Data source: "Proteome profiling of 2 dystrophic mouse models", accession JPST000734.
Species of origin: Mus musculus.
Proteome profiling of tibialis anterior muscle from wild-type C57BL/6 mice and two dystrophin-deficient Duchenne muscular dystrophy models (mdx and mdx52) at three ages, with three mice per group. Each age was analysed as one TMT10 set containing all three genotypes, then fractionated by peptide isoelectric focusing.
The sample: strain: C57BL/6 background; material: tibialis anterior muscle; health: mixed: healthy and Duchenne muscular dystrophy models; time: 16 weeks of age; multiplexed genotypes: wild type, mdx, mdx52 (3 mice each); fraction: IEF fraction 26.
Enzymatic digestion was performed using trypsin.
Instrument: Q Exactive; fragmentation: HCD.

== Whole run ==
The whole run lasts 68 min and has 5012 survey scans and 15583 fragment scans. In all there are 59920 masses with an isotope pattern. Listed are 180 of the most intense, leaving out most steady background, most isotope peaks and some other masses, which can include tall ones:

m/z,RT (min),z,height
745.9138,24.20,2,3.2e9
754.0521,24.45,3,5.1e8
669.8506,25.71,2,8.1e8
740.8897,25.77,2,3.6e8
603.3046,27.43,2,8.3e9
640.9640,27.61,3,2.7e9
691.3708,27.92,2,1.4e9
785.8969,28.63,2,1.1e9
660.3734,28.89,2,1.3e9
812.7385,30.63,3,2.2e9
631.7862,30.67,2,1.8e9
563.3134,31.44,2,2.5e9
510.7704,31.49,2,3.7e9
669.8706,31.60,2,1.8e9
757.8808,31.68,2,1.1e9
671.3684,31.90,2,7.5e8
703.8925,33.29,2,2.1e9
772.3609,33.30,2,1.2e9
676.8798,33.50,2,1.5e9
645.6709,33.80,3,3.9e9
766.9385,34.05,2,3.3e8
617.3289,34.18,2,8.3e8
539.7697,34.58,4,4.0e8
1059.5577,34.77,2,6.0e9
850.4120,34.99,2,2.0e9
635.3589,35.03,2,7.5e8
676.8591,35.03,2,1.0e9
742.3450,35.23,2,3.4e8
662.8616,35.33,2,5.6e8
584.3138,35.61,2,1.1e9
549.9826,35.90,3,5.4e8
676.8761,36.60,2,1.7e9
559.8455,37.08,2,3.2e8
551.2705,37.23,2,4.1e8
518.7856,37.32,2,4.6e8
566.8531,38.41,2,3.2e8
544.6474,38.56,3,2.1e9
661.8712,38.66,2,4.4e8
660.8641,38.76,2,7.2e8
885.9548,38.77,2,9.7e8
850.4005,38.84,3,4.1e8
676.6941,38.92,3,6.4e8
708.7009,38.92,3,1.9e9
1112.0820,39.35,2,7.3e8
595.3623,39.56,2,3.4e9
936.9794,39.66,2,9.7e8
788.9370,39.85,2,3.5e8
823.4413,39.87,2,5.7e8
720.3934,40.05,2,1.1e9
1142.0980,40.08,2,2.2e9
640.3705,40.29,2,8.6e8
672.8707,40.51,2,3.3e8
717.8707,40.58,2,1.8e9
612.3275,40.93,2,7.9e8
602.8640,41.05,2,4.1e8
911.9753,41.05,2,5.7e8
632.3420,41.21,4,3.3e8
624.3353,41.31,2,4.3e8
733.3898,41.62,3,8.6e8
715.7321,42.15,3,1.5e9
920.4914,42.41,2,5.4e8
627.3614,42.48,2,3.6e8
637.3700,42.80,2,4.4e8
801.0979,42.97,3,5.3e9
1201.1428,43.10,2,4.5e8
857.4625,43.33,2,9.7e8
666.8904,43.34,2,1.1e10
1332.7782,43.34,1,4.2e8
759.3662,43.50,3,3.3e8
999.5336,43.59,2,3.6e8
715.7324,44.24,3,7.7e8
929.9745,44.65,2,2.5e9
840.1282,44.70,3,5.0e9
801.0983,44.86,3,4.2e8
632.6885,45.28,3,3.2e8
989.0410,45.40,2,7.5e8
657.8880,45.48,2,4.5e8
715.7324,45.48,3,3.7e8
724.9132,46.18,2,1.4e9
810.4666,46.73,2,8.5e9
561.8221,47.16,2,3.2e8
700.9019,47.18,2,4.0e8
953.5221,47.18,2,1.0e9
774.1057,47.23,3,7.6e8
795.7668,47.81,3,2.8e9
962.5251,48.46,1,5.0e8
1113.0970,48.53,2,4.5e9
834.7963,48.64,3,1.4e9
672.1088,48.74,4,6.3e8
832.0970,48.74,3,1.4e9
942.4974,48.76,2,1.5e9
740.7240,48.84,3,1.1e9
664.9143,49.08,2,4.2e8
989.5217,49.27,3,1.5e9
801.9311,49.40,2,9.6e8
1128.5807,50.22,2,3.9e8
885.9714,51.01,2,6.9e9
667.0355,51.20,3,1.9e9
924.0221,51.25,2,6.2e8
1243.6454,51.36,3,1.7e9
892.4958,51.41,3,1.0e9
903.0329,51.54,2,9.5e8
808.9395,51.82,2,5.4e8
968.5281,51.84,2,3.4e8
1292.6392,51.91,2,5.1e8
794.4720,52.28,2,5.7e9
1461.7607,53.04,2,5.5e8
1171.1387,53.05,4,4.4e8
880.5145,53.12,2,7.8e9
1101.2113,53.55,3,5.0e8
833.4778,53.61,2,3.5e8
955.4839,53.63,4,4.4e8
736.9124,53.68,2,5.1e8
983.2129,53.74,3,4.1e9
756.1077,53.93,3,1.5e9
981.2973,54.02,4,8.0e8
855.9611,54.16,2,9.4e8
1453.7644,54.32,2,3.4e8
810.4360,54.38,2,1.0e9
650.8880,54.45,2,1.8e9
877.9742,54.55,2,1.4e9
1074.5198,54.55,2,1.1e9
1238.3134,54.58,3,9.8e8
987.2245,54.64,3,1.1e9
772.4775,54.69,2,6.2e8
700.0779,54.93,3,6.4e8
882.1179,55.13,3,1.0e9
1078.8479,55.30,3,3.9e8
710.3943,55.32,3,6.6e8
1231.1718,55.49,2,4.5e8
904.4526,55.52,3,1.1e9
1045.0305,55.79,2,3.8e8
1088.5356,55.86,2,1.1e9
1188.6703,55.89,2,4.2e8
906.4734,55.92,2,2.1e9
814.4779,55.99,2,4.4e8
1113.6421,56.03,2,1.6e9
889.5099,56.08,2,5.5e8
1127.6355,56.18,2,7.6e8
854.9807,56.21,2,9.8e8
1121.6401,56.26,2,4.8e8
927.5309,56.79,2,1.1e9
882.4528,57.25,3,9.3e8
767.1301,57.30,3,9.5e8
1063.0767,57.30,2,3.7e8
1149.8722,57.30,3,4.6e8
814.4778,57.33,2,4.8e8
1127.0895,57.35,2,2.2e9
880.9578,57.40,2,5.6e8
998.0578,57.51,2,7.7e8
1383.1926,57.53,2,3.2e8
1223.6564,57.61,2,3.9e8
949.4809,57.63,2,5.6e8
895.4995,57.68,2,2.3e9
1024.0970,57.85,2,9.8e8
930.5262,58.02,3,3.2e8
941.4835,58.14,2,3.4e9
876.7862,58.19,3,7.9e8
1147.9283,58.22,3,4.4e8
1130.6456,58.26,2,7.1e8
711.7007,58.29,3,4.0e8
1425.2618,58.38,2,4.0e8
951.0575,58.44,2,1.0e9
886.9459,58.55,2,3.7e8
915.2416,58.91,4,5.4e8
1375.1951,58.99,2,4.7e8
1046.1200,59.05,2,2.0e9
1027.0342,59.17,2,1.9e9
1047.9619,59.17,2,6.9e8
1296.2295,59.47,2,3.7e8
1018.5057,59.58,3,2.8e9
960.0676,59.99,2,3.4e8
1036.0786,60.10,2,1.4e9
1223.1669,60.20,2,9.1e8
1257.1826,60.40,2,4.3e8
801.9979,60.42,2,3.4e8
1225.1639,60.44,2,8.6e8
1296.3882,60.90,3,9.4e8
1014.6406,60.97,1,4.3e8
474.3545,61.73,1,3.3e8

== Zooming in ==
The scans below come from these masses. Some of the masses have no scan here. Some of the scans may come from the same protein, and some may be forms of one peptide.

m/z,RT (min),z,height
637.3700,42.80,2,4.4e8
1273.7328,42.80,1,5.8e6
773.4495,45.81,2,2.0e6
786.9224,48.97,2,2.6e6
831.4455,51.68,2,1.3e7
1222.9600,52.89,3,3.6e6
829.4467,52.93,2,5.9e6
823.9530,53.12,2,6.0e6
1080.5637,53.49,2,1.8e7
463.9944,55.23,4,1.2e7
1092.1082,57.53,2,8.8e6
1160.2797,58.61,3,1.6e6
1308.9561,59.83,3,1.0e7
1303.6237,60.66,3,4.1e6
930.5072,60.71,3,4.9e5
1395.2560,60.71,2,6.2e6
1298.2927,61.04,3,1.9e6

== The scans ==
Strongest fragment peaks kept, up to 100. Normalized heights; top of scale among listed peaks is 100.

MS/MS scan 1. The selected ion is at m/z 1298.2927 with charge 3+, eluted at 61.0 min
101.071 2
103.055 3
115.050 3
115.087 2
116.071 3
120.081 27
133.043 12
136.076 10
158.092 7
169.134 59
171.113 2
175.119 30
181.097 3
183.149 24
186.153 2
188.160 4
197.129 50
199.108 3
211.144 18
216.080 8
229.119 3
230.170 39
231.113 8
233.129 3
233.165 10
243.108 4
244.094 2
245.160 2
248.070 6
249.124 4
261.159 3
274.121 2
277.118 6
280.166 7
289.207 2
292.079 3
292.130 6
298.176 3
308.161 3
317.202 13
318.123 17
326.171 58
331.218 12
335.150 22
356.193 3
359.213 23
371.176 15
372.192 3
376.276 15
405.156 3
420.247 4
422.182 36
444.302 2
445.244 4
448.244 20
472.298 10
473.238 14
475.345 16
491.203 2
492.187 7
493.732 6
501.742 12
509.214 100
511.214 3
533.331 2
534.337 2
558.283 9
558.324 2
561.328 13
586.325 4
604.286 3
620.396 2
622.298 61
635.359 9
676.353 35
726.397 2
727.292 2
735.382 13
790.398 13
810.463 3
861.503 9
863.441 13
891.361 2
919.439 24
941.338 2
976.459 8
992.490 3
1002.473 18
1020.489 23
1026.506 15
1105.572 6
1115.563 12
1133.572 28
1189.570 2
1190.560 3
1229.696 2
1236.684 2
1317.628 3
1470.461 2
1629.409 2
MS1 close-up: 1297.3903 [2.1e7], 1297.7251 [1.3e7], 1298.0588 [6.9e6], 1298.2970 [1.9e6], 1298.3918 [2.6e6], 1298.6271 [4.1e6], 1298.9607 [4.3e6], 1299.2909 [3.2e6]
Peptide call: [+229.1629]-SMIDNETLPVEFLGGQPLC[+57.0215]MNQYYQILSSC[+57.0215]R, probability 0.99
Peak assignments: 509.214 y(4); 622.298 y(5); 169.134 internal PV-28; 326.171 internal PVE; 197.129 internal PV; 230.170 intact tag; 422.182 y(3); 676.353 b(4); 175.119 y(1); 1133.572 b(8); 120.081 Imm-F; 919.439 b(6); 183.149 internal LP-28; 1020.489 b(7); 335.150 y(2); 448.244 b(2); 211.144 internal LP; 1002.473 b(7)-18; 318.123 y(2)-17; 371.176 internal PLC[+57.0215]; 1026.506 y(8); 473.238 internal PVEF; 790.398 b(5); 863.441 y(7); 561.328 b(3); 735.382 y(6); 317.202 b(1); 133.043 Imm-C(cam); 1115.563 b(8)-18; 136.076 Imm-Y; 233.165 internal FL-28; 158.092 y(1)-17; 492.187 y(4)-17; 277.118 internal EF; 1105.572 a(8); 292.130 internal QY; 248.070 internal SC[+57.0215]; 243.108 internal NQ; 420.247 a(2); 249.124 internal EF-28; 586.325 internal PVEFL; 292.079 internal C[+57.0215]M; 604.286 y(5)-18; 115.050 internal GG; 229.119 internal ID; 356.193 internal LGGQ; 992.490 a(7); 405.156 y(3)-17; 308.161 internal PVE-18; 261.159 internal FL; 1317.628 y(10); 274.121 internal LC[+57.0215]; 101.071 Imm-Q; 491.203 y(4)-18; 533.331 a(3); 244.094 internal NE; 289.207 a(1); 171.113 internal LG; 1189.570 y(9)

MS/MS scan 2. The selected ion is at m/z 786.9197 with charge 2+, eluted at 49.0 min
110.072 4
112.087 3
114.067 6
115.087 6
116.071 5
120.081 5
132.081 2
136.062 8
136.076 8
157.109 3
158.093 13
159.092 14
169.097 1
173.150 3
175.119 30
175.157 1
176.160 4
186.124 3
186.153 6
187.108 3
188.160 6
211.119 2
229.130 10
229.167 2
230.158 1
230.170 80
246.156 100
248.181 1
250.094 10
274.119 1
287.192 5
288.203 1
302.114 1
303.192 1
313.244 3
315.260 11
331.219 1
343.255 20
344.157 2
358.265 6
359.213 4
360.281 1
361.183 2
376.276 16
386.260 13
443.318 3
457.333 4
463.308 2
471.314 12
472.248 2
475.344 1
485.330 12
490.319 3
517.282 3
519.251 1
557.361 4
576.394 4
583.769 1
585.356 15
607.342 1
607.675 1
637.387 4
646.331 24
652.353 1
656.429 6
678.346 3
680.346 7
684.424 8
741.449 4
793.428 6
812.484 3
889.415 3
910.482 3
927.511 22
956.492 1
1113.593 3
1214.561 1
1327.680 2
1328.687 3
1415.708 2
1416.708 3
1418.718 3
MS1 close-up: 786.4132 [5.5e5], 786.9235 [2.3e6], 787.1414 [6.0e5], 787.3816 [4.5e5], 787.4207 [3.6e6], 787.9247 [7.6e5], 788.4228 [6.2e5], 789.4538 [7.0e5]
Peptide call: [+229.1629]-LQNVGADWVN[+0.9840]AR, probability 0.99
Peak assignments: 246.156 y(2); 230.170 intact tag; 175.119 y(1); 646.331 y(5); 927.511 b(7); 343.255 b(1); 585.356 b(3); 159.092 Imm-W; 158.093 y(1)-17; 471.314 b(2); 315.260 a(1); 229.130 y(2)-17; 684.424 b(4); 656.429 a(4); 557.361 a(3); 741.449 b(5); 812.484 b(6); 112.087 Imm-R-17; 157.109 y(1)-18; 889.415 y(8); 443.318 a(2); 1328.687 b(10) M+1; 910.482 b(7)-17; 1113.593 b(8); 1327.680 b(10); 361.183 y(3); 344.157 y(3)-17; 302.114 internal DW; 274.119 internal DW-28

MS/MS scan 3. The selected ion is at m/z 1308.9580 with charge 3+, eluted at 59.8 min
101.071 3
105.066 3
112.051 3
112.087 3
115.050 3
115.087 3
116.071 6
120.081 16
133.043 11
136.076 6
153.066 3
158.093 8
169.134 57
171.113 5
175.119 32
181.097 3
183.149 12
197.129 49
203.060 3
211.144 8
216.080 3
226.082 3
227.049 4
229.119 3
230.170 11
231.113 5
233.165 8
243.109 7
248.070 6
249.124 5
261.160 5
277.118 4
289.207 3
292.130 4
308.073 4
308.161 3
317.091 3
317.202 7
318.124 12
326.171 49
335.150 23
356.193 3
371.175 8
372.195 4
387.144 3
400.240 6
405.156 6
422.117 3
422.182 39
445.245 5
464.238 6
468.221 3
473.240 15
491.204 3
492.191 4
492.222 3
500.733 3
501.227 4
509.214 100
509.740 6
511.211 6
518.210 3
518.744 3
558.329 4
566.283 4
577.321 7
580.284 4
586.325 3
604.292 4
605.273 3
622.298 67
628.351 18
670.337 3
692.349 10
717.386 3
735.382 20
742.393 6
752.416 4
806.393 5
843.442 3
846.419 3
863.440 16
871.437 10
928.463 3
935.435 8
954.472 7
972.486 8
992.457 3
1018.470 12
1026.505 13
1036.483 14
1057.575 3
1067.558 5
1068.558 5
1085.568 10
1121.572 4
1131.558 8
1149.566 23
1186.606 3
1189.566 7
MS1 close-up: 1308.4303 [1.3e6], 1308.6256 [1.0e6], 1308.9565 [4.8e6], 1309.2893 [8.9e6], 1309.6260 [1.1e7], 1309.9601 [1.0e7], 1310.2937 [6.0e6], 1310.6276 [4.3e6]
Relative to scan 1, the neutral mass is about 32.00 Da heavier. Recurring here: scan 1's y(2), y(3), y(4), y(5), y(6), y(7), y(8) and y(9).
Peptide call: [+229.1629]-SM[+15.9949]IDNETLPVEFLGGQPLC[+57.0215]M[+15.9949]NQYYQILSSC[+57.0215]R, probability 0.99
Peak assignments: 509.214 y(4); 622.298 y(5); 169.134 internal PV-28; 326.171 internal PVE; 197.129 internal PV; 422.182 y(3); 175.119 y(1); 335.150 y(2); 1149.566 b(8); 735.382 y(6); 628.351 b(4)-64; 120.081 Imm-F; 863.440 y(7); 473.240 internal PVEF; 1036.483 b(7); 1026.505 y(8); 1018.470 b(7)-18; 183.149 internal LP-28; 318.124 y(2)-17; 230.170 intact tag; 133.043 Imm-C(cam); 871.437 b(6)-64; 692.349 b(4); 1085.568 b(8)-64; 935.435 b(6); 1131.558 b(8)-18; 371.175 internal PLC[+57.0215]; 158.093 y(1)-17; 972.486 b(7)-64; 233.165 internal FL-28; 211.144 internal LP; 317.202 b(1); 577.321 b(3); 243.109 internal NQ; 1189.566 y(9); 742.393 b(5)-64; 464.238 b(2); 405.156 y(3)-17; 248.070 internal SC[+57.0215]; 136.076 Imm-Y; 400.240 b(2)-64; 249.124 internal EF-28; 171.113 internal LG; 261.160 internal FL; 806.393 b(5); 277.118 internal EF; 292.130 internal QY; 604.292 y(5)-18; 1121.572 a(8); 492.191 y(4)-17; 308.073 internal C[+57.0215]M[+15.9949]; 586.325 internal PVEFL; 229.119 internal ID; 289.207 a(1); 491.204 y(4)-18; 356.193 internal LGGQ; 605.273 y(5)-17; 112.087 Imm-R-17; 846.419 y(7)-17; 115.050 internal GG; 101.071 Imm-Q; 422.117 internal C[+57.0215]M[+15.9949]N; 518.210 internal PLC[+57.0215]M[+15.9949]; 308.161 internal PVE-18

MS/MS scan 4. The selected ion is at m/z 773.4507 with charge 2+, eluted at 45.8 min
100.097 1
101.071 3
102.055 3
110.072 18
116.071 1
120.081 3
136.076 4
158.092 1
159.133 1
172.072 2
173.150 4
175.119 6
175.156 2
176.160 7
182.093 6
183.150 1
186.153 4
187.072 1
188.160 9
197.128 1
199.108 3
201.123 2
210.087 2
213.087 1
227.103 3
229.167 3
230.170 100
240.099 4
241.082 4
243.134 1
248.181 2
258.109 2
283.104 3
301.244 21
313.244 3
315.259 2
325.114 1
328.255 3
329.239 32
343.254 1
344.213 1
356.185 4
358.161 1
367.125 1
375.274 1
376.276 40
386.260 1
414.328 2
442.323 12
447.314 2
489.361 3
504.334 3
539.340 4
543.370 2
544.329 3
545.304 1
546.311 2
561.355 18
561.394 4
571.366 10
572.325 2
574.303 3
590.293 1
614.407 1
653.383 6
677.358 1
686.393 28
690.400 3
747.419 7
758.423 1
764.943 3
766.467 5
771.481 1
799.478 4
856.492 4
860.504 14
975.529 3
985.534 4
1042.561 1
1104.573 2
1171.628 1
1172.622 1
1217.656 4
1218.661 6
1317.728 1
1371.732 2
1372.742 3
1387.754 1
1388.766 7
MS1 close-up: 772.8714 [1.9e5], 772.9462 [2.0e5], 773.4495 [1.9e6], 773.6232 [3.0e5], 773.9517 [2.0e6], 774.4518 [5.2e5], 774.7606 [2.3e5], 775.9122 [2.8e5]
Peptide call: [+229.1629]-VLEDLGEGQK[+229.1629], probability 0.99
Peak assignments: 230.170 intact tag; 376.276 y(1); 329.239 b(1); 686.393 b(4); 301.244 a(1); 561.355 y(3); 860.504 y(6); 442.323 b(2); 571.366 b(3); 747.419 y(5); 1218.661 y(9) M+1; 799.478 b(5); 985.534 b(7); 1217.656 y(9); 856.492 b(6); 975.529 y(7); 504.334 y(2); 101.071 Imm-Q; 690.400 y(4); 102.055 Imm-E; 544.329 y(3)-17; 543.370 a(3); 1104.573 y(8); 414.328 a(2); 1042.561 b(8); 187.072 internal GE; 358.161 internal LED; 243.134 internal LE; 771.481 a(5)

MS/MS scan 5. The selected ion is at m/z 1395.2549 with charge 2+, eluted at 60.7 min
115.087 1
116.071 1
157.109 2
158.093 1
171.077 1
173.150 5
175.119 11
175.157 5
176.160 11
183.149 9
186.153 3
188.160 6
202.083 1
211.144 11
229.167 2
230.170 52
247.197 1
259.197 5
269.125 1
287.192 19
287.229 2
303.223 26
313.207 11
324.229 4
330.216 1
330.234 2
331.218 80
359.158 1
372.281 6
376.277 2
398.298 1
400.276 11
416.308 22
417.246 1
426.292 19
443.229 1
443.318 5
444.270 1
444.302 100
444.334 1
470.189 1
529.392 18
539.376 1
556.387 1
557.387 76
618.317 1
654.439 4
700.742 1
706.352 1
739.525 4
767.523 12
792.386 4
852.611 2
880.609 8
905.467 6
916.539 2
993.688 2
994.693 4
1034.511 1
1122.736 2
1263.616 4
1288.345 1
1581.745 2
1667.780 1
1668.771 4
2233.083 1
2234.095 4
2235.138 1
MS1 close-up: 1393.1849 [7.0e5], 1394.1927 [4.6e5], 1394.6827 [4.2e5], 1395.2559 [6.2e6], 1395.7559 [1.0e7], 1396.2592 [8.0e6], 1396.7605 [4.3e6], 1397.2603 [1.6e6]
Peptide call: [+229.1629]-TLLPLLLESSTESAAEISSNSLER, probability 0.99
Peak assignments: 444.302 b(2); 331.218 b(1); 557.387 b(3); 230.170 intact tag; 303.223 a(1); 416.308 a(2); 426.292 b(2)-18; 529.392 a(3); 767.523 b(5); 175.119 y(1); 211.144 internal LP; 183.149 internal LP-28; 880.609 b(6); 905.467 y(8); 324.229 internal LLP; 792.386 y(7); 739.525 a(5); 1263.616 y(12); 654.439 b(4); 852.611 a(6); 993.688 b(7); 157.109 y(1)-18; 1122.736 b(8); 618.317 y(5); 158.093 y(1)-17; 539.376 b(3)-18; 417.246 y(3); 1667.780 y(16); 1034.511 y(9); 359.158 internal ESAA; 202.083 internal SN

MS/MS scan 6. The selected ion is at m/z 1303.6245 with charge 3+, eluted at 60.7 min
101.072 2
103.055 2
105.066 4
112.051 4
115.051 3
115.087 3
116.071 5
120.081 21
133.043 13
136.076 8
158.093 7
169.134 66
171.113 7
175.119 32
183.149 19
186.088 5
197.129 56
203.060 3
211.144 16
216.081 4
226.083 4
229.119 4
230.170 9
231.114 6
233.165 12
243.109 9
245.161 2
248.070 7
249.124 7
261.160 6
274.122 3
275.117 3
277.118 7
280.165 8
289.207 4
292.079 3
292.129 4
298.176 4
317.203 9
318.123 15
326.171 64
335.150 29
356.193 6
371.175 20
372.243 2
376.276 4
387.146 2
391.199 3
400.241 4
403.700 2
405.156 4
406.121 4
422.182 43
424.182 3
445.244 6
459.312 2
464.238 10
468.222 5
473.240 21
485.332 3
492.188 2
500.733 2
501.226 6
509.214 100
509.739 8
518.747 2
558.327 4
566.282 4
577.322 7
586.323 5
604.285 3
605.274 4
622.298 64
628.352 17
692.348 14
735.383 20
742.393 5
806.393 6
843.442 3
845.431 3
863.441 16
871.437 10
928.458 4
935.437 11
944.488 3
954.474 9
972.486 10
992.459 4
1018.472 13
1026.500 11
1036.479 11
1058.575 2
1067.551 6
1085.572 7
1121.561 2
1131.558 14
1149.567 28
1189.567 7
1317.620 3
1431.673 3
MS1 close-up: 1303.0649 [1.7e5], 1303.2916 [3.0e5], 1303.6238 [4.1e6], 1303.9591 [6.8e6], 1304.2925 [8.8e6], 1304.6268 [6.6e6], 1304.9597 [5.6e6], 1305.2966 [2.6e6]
Compared with scan 3, this peptide measures about 16.00 Da lighter. The peaks in common include that scan's y(2), y(3), y(4), y(5), y(6), y(7), y(8) and y(9).
Peptide call: [+229.1629]-SM[+15.9949]IDNETLPVEFLGGQPLC[+57.0215]MNQYYQILSSC[+57.0215]R, probability 0.99
Peak assignments: 509.214 y(4); 169.134 internal PV-28; 326.171 internal PVE; 622.298 y(5); 197.129 internal PV; 422.182 y(3); 175.119 y(1); 335.150 y(2); 1149.567 b(8); 473.240 internal PVEF; 120.081 Imm-F; 371.175 internal PLC[+57.0215]; 735.383 y(6); 183.149 internal LP-28; 628.352 b(4)-64; 211.144 internal LP; 863.441 y(7); 318.123 y(2)-17; 1131.558 b(8)-18; 692.348 b(4); 1018.472 b(7)-18; 133.043 Imm-C(cam); 233.165 internal FL-28; 1036.479 b(7); 935.437 b(6); 1026.500 y(8); 972.486 b(7)-64; 464.238 b(2); 871.437 b(6)-64; 230.170 intact tag; 243.109 internal NQ; 317.203 b(1); 136.076 Imm-Y; 1085.572 b(8)-64; 277.118 internal EF; 158.093 y(1)-17; 1189.567 y(9); 249.124 internal EF-28; 171.113 internal LG; 248.070 internal SC[+57.0215]; 577.322 b(3); 356.193 internal LGGQ; 806.393 b(5); 261.160 internal FL; 586.323 internal PVEFL; 186.088 internal GQ; 742.393 b(5)-64; 405.156 y(3)-17; 229.119 internal ID; 289.207 a(1); 400.241 b(2)-64; 605.274 y(5)-17; 406.121 internal C[+57.0215]MN; 292.129 internal QY; 292.079 internal C[+57.0215]M; 1317.620 y(10); 115.051 internal GG; 1431.673 y(11); 845.431 y(7)-18; 604.285 y(5)-18; 274.122 internal LC[+57.0215]; 101.072 Imm-Q; 492.188 y(4)-17

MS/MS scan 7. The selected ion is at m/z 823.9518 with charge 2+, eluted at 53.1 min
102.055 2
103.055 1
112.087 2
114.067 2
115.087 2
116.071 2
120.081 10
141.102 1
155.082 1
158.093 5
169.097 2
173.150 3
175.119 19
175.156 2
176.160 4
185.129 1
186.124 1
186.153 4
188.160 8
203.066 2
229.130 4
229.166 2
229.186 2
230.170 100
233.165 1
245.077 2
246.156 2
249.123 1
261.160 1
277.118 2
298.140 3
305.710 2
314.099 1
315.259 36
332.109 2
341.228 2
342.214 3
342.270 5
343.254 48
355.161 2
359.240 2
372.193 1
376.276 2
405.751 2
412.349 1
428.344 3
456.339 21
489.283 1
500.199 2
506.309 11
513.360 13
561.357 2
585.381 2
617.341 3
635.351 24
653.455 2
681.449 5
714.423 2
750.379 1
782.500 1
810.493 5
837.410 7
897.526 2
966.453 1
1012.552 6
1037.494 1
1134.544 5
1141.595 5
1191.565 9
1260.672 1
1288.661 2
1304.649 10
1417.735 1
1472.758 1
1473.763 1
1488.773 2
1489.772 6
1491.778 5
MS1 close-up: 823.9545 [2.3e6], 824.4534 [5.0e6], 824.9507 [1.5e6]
Peptide call: [+229.1629]-ILGPAESDEFLAR, probability 0.99
Peak assignments: 230.170 intact tag; 343.254 b(1); 315.259 a(1); 635.351 y(5); 456.339 b(2); 175.119 y(1); 513.360 b(3); 506.309 y(4); 120.081 Imm-F; 1304.649 y(12); 1191.565 y(11); 837.410 y(7); 1012.552 b(8); 158.093 y(1)-17; 1134.544 y(10); 810.493 b(6); 681.449 b(5); 1141.595 b(9); 229.130 y(2)-17; 428.344 a(2); 617.341 y(5)-18; 298.140 internal PAE; 342.214 y(3)-17; 332.109 internal ESD; 500.199 internal PAESD; 653.455 a(5); 246.156 y(2); 245.077 internal DE; 1288.661 b(10); 169.097 internal PA; 112.087 Imm-R-17; 277.118 internal EF; 102.055 Imm-E; 341.228 y(3)-18; 359.240 y(3); 203.066 internal SD; 355.161 internal GPAE; 897.526 b(7); 966.453 y(8); 261.160 internal FL; 314.099 internal ESD-18; 1037.494 y(9); 141.102 internal PA-28; 233.165 internal FL-28; 782.500 a(6); 249.123 internal EF-28; 185.129 internal LA; 750.379 y(6); 489.283 y(4)-17; 155.082 internal GP; 1260.672 a(10)

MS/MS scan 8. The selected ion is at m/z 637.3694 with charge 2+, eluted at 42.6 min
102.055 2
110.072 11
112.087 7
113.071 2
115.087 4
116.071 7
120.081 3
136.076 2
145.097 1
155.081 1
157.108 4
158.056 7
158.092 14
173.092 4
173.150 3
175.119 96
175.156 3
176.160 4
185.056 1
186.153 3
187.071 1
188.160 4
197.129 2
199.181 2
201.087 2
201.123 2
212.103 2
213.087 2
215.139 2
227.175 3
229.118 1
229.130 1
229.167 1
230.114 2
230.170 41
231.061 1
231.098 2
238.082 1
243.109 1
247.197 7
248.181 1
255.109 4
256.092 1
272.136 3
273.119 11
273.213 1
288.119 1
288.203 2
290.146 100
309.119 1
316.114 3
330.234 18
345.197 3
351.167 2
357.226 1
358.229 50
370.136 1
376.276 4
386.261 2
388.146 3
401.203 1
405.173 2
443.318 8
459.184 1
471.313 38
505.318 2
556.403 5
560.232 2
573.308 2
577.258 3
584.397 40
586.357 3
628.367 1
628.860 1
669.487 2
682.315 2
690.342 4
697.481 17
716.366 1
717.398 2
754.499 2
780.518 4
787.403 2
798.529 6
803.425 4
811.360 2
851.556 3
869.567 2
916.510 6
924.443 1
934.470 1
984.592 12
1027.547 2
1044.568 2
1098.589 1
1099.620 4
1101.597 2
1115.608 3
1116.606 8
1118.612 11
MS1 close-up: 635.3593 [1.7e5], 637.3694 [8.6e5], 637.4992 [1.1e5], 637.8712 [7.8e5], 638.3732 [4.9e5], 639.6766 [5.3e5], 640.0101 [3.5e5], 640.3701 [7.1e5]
Peptide call: [+229.1629]-QLLLTADDR, probability 0.99
Peak assignments: 290.146 y(2); 175.119 y(1); 358.229 b(1); 230.170 intact tag; 584.397 b(3); 471.313 b(2); 330.234 a(1); 697.481 b(4); 158.092 y(1)-17; 984.592 b(7); 273.119 y(2)-17; 443.318 a(2); 112.087 Imm-R-17; 916.510 y(8); 798.529 b(5); 556.403 a(3); 690.342 y(6); 157.108 y(1)-18; 173.092 internal TA; 803.425 y(7); 1099.620 b(8); 780.518 b(5)-18; 388.146 y(3)-17; 577.258 y(5); 272.136 y(2)-18; 227.175 internal LL; 851.556 b(6)-18; 405.173 y(3); 199.181 internal LL-28; 869.567 b(6); 215.139 internal LT; 560.232 y(5)-17; 669.487 a(4); 197.129 internal LT-18; 145.097 internal TA-28; 628.367 precursor-18(2+); 628.860 precursor-17(2+); 459.184 y(4)-17; 401.203 internal LTAD; 187.071 internal AD; 231.061 internal DD; 288.119 internal TAD; 155.081 internal TA-18

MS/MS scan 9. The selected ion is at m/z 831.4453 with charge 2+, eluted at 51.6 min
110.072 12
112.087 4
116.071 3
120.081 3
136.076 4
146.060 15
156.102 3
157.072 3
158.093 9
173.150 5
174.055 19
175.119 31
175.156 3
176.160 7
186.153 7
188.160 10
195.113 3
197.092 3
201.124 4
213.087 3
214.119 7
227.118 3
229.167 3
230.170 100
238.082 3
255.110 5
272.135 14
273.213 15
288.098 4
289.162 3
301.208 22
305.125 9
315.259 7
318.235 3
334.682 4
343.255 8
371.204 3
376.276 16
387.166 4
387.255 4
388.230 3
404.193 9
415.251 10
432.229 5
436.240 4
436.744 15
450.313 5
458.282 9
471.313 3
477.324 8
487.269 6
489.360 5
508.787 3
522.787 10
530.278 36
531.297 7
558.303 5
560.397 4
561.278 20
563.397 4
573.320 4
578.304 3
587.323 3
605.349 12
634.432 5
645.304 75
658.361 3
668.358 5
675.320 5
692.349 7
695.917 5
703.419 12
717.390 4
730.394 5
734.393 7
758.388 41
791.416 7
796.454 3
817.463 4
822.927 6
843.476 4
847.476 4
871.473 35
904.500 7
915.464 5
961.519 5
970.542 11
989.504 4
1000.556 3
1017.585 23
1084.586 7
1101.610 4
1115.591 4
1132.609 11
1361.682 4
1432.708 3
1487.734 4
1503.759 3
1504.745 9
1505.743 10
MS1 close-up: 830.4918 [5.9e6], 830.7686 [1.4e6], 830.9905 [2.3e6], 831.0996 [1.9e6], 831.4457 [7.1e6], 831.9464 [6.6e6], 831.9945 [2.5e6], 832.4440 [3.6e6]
Peptide call: [+229.1629]-ANDDIIVNW[+3.9949]VNR, probability 0.90
Peak assignments: 230.170 intact tag; 645.304 b(4); 758.388 b(5); 530.278 b(3); 871.473 b(6); 175.119 y(1); 1017.585 y(8); 301.208 b(1); 561.278 y(4)-17; 273.213 a(1); 272.135 y(2)-17; 970.542 b(7); 1132.609 y(9); 415.251 b(2); 404.193 internal VNW[+3.9949]; 158.093 y(1)-17; 305.125 internal NW[+3.9949]; 1084.586 b(8); 214.119 internal VN; 692.349 y(5); 791.416 y(6); 904.500 y(7); 822.927 precursor-17(2+); 730.394 a(5); 675.320 y(5)-17; 1115.591 y(9)-17; 112.087 Imm-R-17; 843.476 a(6); 387.255 a(2); 1361.682 y(11); 289.162 y(2); 388.230 y(3); 371.204 y(3)-17; 578.304 y(4); 1000.556 y(8)-17

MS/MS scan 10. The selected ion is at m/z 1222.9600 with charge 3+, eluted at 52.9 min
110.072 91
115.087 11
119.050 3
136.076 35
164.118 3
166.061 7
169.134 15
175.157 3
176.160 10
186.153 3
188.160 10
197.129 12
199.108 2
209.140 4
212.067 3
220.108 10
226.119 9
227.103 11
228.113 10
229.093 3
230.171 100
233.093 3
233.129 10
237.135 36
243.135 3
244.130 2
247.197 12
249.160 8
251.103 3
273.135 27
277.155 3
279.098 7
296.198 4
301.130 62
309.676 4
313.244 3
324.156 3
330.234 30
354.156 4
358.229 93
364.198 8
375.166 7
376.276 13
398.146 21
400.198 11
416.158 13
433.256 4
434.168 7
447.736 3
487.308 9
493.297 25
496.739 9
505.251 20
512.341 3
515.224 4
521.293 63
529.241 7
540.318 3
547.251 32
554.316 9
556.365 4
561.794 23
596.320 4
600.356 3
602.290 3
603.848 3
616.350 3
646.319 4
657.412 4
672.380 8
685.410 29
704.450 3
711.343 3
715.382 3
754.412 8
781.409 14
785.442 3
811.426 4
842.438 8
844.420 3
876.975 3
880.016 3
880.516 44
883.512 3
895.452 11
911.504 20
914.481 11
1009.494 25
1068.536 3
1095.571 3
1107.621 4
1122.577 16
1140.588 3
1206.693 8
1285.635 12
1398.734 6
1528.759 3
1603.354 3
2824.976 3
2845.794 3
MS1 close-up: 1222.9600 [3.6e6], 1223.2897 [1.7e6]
Peptide call: [+229.1629]-QYPYNNLYLERGGDPTK[+229.1629]EPEPVVHYDI isolated at M+2, probability 0.99
Peak assignments: 230.171 intact tag; 358.229 b(1); 110.072 Imm-H; 521.293 b(2); 136.076 Imm-Y; 547.251 y(4); 330.234 a(1); 685.410 internal PTK[+229.1629]E; 493.297 a(2); 1009.494 b(6); 911.504 internal PTK[+229.1629]EPE; 1122.577 b(7); 781.409 b(4); 416.158 internal HYD; 1285.635 b(8); 895.452 b(5); 400.198 internal VHY; 842.438 y(7); 529.241 y(4)-18; 375.166 internal PYN; 1398.734 b(9); 596.320 internal PVVHY; 556.365 internal PTK[+229.1629]; 646.319 y(5); 433.256 internal PVVH; 515.224 internal VHYD; 296.198 internal PVV; 324.156 internal PEP; 711.343 internal PVVHYD; 1068.536 y(9); 602.290 internal PYNNL; 876.975 y(13)(2+)

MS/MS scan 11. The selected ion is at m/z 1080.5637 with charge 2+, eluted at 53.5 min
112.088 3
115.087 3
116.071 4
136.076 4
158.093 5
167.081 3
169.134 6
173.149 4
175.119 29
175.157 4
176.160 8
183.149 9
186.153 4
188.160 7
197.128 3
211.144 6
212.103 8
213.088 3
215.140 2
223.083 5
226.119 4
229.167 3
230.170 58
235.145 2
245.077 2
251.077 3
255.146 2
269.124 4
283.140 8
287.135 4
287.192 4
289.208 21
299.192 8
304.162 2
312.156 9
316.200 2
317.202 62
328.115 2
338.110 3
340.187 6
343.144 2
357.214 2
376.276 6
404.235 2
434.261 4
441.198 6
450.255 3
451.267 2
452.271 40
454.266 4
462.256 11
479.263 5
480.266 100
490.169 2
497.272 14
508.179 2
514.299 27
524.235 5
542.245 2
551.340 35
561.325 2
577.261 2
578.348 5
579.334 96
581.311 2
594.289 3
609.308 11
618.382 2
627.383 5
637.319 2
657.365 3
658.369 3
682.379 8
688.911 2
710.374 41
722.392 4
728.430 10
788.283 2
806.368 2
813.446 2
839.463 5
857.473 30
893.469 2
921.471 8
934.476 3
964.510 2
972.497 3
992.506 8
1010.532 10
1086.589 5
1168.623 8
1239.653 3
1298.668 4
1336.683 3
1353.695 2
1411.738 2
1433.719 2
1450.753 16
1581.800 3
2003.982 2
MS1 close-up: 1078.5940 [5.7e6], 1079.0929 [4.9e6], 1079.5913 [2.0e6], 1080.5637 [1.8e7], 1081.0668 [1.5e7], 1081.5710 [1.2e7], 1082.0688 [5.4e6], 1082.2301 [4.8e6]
Peptide call: [+229.1629]-SYVMPNAPVDETIPLER, probability 0.99
Peak assignments: 480.266 b(2); 579.334 b(3); 317.202 b(1); 230.170 intact tag; 710.374 b(4); 452.271 a(2); 551.340 a(3); 857.473 y(7); 175.119 y(1); 514.299 y(4); 289.208 a(1); 1450.753 y(13); 497.272 y(4)-17; 462.256 b(2)-18; 728.430 y(6); 312.156 internal PVD; 183.149 internal IP-28; 682.379 a(4); 992.506 b(7); 921.471 b(6); 212.103 internal PN; 283.140 internal PNA; 1168.623 y(10); 211.144 internal IP; 169.134 internal PV-28; 441.198 internal PVDE; 340.187 internal PLE; 627.383 y(5); 839.463 y(7)-18; 158.093 y(1)-17; 479.263 internal PNAPV; 287.135 y(2)-17; 136.076 Imm-Y; 594.289 internal PNAPVD; 1581.800 y(14); 197.128 internal PV; 1336.683 y(12)-17; 112.088 Imm-R-17; 972.497 y(8); 1239.653 y(11); 304.162 y(2); 964.510 a(7); 245.077 internal DE; 343.144 internal MPN; 542.245 internal PVDET; 215.140 internal TI; 561.325 b(3)-18; 1433.719 y(13)-17; 1353.695 y(12)

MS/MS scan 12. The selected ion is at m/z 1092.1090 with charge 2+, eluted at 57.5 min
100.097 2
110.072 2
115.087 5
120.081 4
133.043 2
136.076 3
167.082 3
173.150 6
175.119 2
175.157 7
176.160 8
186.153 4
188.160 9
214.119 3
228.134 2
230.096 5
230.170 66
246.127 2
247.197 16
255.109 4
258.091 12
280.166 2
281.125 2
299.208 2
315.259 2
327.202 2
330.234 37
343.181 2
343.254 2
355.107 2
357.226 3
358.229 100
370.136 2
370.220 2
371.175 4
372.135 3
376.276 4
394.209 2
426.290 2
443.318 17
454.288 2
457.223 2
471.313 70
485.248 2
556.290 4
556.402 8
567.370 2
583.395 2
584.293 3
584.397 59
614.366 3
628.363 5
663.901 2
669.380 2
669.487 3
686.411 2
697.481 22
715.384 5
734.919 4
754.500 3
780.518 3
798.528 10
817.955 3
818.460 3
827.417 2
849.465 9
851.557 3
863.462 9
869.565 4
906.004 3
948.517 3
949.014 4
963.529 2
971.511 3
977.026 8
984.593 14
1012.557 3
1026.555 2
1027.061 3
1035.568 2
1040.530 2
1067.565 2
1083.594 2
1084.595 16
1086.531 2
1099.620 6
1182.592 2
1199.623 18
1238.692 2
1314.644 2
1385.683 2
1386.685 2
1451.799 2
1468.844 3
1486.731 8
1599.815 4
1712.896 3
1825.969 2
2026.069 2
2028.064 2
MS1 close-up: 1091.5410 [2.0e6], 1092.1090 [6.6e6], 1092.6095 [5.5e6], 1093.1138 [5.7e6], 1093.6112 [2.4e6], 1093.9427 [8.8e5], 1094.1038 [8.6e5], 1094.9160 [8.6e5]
Relative to scan 8, this peptide measures about 909.48 Da heavier. Shared peaks include that scan's b(1), b(2), b(3), b(4), b(5), b(6), b(7) and b(8). Shifted by that mass: scan 8's y(1) to 1084.595 (y(10) here), y(2) to 1199.623 (y(11) here), y(3) to 1314.644 (y(12) here), y(5) to 1486.731 (y(14) here), y(6) to 1599.815 (y(15) here).
Peptide call: [+229.1629]-QLLLTADDRVNPC[+57.0215]IGGVI, probability 0.99
Peak assignments: 358.229 b(1); 471.313 b(2); 230.170 intact tag; 584.397 b(3); 330.234 a(1); 697.481 b(4); 1199.623 y(11); 443.318 a(2); 1084.595 y(10); 984.593 b(7); 258.091 internal PC[+57.0215]; 798.528 b(5); 863.462 b(13)(2+); 556.402 a(3); 1486.731 y(14); 977.026 b(16)(2+); 1099.620 b(8); 230.096 internal PC[+57.0215]-28; 715.384 y(7); 628.363 b(9)(2+); 1599.815 y(15); 734.919 b(11)(2+); 869.565 b(6); 949.014 b(15)(2+) M+1; 371.175 internal PC[+57.0215]I; 1027.061 b(17)(2+) M+1; 851.557 b(6)-18; 372.135 internal NPC[+57.0215]; 1712.896 y(16); 214.119 internal VN; 780.518 b(5)-18; 948.517 b(15)(2+); 669.487 a(4); 1468.844 b(11); 1386.685 y(13) M+1; 1314.644 y(12); 228.134 internal IGG; 1385.683 y(13); 485.248 internal DRVN; 1238.692 b(9)-17; 1825.969 y(17); 1083.594 precursor-17(2+); 370.220 internal RVN; 1451.799 b(11)-17; 1067.565 y(10)-17; 1026.555 b(17)(2+); 327.202 y(4)-18; 567.370 b(3)-17; 454.288 b(2)-17; 1182.592 y(11)-17; 133.043 Imm-C(cam); 669.380 b(10)-17(2+)

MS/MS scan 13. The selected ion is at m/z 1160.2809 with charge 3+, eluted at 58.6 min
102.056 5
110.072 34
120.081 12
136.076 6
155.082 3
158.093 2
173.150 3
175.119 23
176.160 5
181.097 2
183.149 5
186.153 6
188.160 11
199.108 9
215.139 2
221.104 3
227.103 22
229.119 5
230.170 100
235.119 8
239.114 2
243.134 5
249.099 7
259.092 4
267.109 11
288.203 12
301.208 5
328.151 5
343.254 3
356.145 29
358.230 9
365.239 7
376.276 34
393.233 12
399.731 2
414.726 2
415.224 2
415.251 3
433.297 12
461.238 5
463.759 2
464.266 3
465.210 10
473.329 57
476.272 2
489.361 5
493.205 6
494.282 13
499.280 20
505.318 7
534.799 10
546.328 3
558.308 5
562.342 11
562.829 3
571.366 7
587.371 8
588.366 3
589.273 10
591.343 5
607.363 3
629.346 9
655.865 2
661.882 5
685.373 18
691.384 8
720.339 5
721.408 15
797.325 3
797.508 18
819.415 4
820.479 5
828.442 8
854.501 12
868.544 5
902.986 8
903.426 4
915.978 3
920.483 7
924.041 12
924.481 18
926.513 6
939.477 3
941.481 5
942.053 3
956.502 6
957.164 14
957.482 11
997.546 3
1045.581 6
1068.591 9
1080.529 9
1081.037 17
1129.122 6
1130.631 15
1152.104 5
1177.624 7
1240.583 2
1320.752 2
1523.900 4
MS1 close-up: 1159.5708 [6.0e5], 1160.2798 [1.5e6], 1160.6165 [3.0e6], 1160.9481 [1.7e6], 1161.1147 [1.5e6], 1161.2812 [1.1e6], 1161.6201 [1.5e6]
Peptide call: [+229.1629]-YTLNVLEDLGEGQK[+229.1629]ANDDIIVNW[+31.9898]VNR, probability 0.40
Peak assignments: 230.170 intact tag; 175.119 y(1); 721.408 b(4); 494.282 b(2); 393.233 b(1); 589.273 y(4)-17; 1177.624 b(8); 365.239 a(1); 1045.581 y(8); 136.076 Imm-Y; 720.339 y(5); 102.056 Imm-E; 820.479 b(5); 819.415 y(6); 607.363 b(3); 158.093 y(1)-17; 476.272 b(2)-18

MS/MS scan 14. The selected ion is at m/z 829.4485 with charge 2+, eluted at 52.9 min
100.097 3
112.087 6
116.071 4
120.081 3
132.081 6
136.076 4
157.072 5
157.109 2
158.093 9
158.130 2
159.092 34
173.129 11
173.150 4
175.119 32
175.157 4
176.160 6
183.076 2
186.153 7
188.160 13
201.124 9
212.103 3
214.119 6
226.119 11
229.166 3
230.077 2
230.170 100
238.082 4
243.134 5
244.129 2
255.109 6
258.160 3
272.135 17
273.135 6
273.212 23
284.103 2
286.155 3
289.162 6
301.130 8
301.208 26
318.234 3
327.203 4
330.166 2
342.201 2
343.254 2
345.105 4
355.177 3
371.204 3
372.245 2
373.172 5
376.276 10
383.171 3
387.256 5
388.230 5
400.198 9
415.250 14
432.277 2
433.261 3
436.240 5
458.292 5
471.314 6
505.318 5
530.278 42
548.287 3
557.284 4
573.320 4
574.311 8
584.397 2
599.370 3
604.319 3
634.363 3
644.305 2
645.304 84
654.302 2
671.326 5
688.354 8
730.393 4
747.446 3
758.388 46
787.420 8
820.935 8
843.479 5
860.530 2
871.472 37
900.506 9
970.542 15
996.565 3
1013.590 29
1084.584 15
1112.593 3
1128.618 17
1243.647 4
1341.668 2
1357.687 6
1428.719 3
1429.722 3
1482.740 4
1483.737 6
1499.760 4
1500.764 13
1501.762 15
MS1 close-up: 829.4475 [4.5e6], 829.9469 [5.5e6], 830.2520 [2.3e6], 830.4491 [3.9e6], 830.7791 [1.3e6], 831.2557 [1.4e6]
Relative to scan 9, this peptide measures about 3.99 Da lighter. Shared peaks include scan 9's b(4), b(5), b(6), b(7), b(8), y(1), y(2) and y(3). Shifted by that mass: scan 9's y(4) to 574.311, y(5) to 688.354, y(6) to 787.420, y(7) to 900.506, y(8) to 1013.590.
Peptide call: [+229.1629]-ANDDIIVNWVNR, probability 0.99
Peak assignments: 230.170 intact tag; 645.304 b(4); 758.388 b(5); 530.278 b(3); 871.472 b(6); 159.092 Imm-W; 175.119 y(1); 1013.590 y(8); 301.208 b(1); 273.212 a(1); 272.135 y(2)-17; 1128.618 y(9); 1084.584 b(8); 970.542 b(7); 415.250 b(2); 400.198 internal VNW; 900.506 y(7); 158.093 y(1)-17; 820.935 precursor-17(2+); 301.130 internal NW; 787.420 y(6); 574.311 y(4); 688.354 y(5); 273.135 internal NW-28; 289.162 y(2); 112.087 Imm-R-17; 1357.687 y(11); 214.119 internal VN; 671.326 y(5)-17; 387.256 a(2); 388.230 y(3); 843.479 a(6); 345.105 internal NDD; 557.284 y(4)-17; 730.393 a(5); 327.203 internal IVN; 1243.647 y(10); 371.204 y(3)-17; 258.160 internal WV-28; 996.565 y(8)-17; 286.155 internal WV; 230.077 internal ND; 157.109 y(1)-18; 342.201 internal DII

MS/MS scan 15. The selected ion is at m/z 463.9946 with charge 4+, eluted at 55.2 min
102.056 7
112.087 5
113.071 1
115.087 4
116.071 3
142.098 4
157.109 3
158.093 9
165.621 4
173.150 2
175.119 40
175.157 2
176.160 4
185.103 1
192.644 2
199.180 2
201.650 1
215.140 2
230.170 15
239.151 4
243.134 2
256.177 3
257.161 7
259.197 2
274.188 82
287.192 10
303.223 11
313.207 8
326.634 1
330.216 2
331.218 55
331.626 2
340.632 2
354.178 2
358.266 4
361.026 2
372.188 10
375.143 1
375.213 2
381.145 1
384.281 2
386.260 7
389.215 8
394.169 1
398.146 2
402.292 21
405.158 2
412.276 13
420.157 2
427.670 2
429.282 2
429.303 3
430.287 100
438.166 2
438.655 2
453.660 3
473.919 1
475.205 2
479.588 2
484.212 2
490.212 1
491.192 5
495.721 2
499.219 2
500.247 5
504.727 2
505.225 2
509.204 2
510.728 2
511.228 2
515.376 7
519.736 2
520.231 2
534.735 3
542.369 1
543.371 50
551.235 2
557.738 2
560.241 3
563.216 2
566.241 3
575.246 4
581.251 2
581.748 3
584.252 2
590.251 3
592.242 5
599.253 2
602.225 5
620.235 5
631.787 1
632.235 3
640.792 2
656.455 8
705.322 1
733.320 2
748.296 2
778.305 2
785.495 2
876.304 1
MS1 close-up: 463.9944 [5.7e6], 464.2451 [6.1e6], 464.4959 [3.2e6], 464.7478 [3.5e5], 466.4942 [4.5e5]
Peptide call: [+229.1629]-TVLLEALGSPSEDVR plus a calcium ion in place of two protons (+37.947 Da), site not determined, probability 0.90
Peak assignments: 430.287 b(2); 274.188 y(2); 331.218 b(1); 543.371 b(3); 175.119 y(1); 402.292 a(2); 230.170 intact tag; 412.276 b(2)-18; 303.223 a(1); 372.188 y(3)-17; 158.093 y(1)-17; 656.455 b(4); 389.215 y(3); 102.056 Imm-E; 515.376 a(3); 257.161 y(2)-17; 112.087 Imm-R-17; 157.109 y(1)-18; 256.177 y(2)-18; 590.251 y(11)-18(2+); 534.735 y(10)(2+); 215.140 internal LE-28; 599.253 y(11)(2+); 499.219 y(9)(2+); 243.134 internal LE; 405.158 y(7)-18(2+); 785.495 b(5); 490.212 y(9)-18(2+)

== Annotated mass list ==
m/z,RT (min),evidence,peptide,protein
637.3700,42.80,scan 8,[+229.1629]-QLLLTADDR,Aldoa
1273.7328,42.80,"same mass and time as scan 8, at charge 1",[+229.1629]-QLLLTADDR,Aldoa
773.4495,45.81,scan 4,[+229.1629]-VLEDLGEGQK[+229.1629],Pls3
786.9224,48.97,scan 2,[+229.1629]-LQNVGADWVN[+0.9840]AR,Stbd1
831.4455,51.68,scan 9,[+229.1629]-ANDDIIVNW[+3.9949]VNR,Pls3
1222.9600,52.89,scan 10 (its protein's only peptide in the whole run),[+229.1629]-QYPYNNLYLERGGDPTK[+229.1629]EPEPVVHYDI isolated at M+2,Ndufb8 (rests on one peptide)
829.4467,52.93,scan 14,[+229.1629]-ANDDIIVNWVNR,Pls3
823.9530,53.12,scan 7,[+229.1629]-ILGPAESDEFLAR,Ubr4
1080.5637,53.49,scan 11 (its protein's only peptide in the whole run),[+229.1629]-SYVMPNAPVDETIPLER,Endog (rests on one peptide)
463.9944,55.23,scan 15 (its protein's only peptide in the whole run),"[+229.1629]-TVLLEALGSPSEDVR and a calcium ion in place of two protons (+37.947 Da), position not fixed by the fragments",Cand2 (rests on one peptide)
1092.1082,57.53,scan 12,[+229.1629]-QLLLTADDRVNPC[+57.0215]IGGVI,Aldoa
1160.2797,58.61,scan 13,[+229.1629]-YTLNVLEDLGEGQK[+229.1629]ANDDIIVNW[+31.9898]VNR (only a guess),"Pls3, if the peptide is right"
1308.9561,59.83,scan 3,[+229.1629]-SM[+15.9949]IDNETLPVEFLGGQPLC[+57.0215]M[+15.9949]NQYYQILSSC[+57.0215]R,Crat
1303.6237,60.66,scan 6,[+229.1629]-SM[+15.9949]IDNETLPVEFLGGQPLC[+57.0215]MNQYYQILSSC[+57.0215]R,Crat
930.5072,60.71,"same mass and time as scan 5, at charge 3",[+229.1629]-TLLPLLLESSTESAAEISSNSLER,Ubr4
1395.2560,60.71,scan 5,[+229.1629]-TLLPLLLESSTESAAEISSNSLER,Ubr4
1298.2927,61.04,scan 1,[+229.1629]-SMIDNETLPVEFLGGQPLC[+57.0215]MNQYYQILSSC[+57.0215]R,Crat

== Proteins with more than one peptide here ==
- Scans 4, 9 and 14: 2 peptides of Plastin-3 (Pls3, Q99K51). These scans cover residues 509-530 of its 630 residues. Scan 13 may belong here too.
- Scans 5 and 7: 2 peptides of E3 ubiquitin-protein ligase UBR4 (Ubr4, A2AN08). These scans cover residues 1312-1348 of its 5180 residues.
- Scans 8 and 12: 2 peptides of Fructose-bisphosphate aldolase A (Aldoa, P05064). These scans cover residues 61-78 of its 364 residues.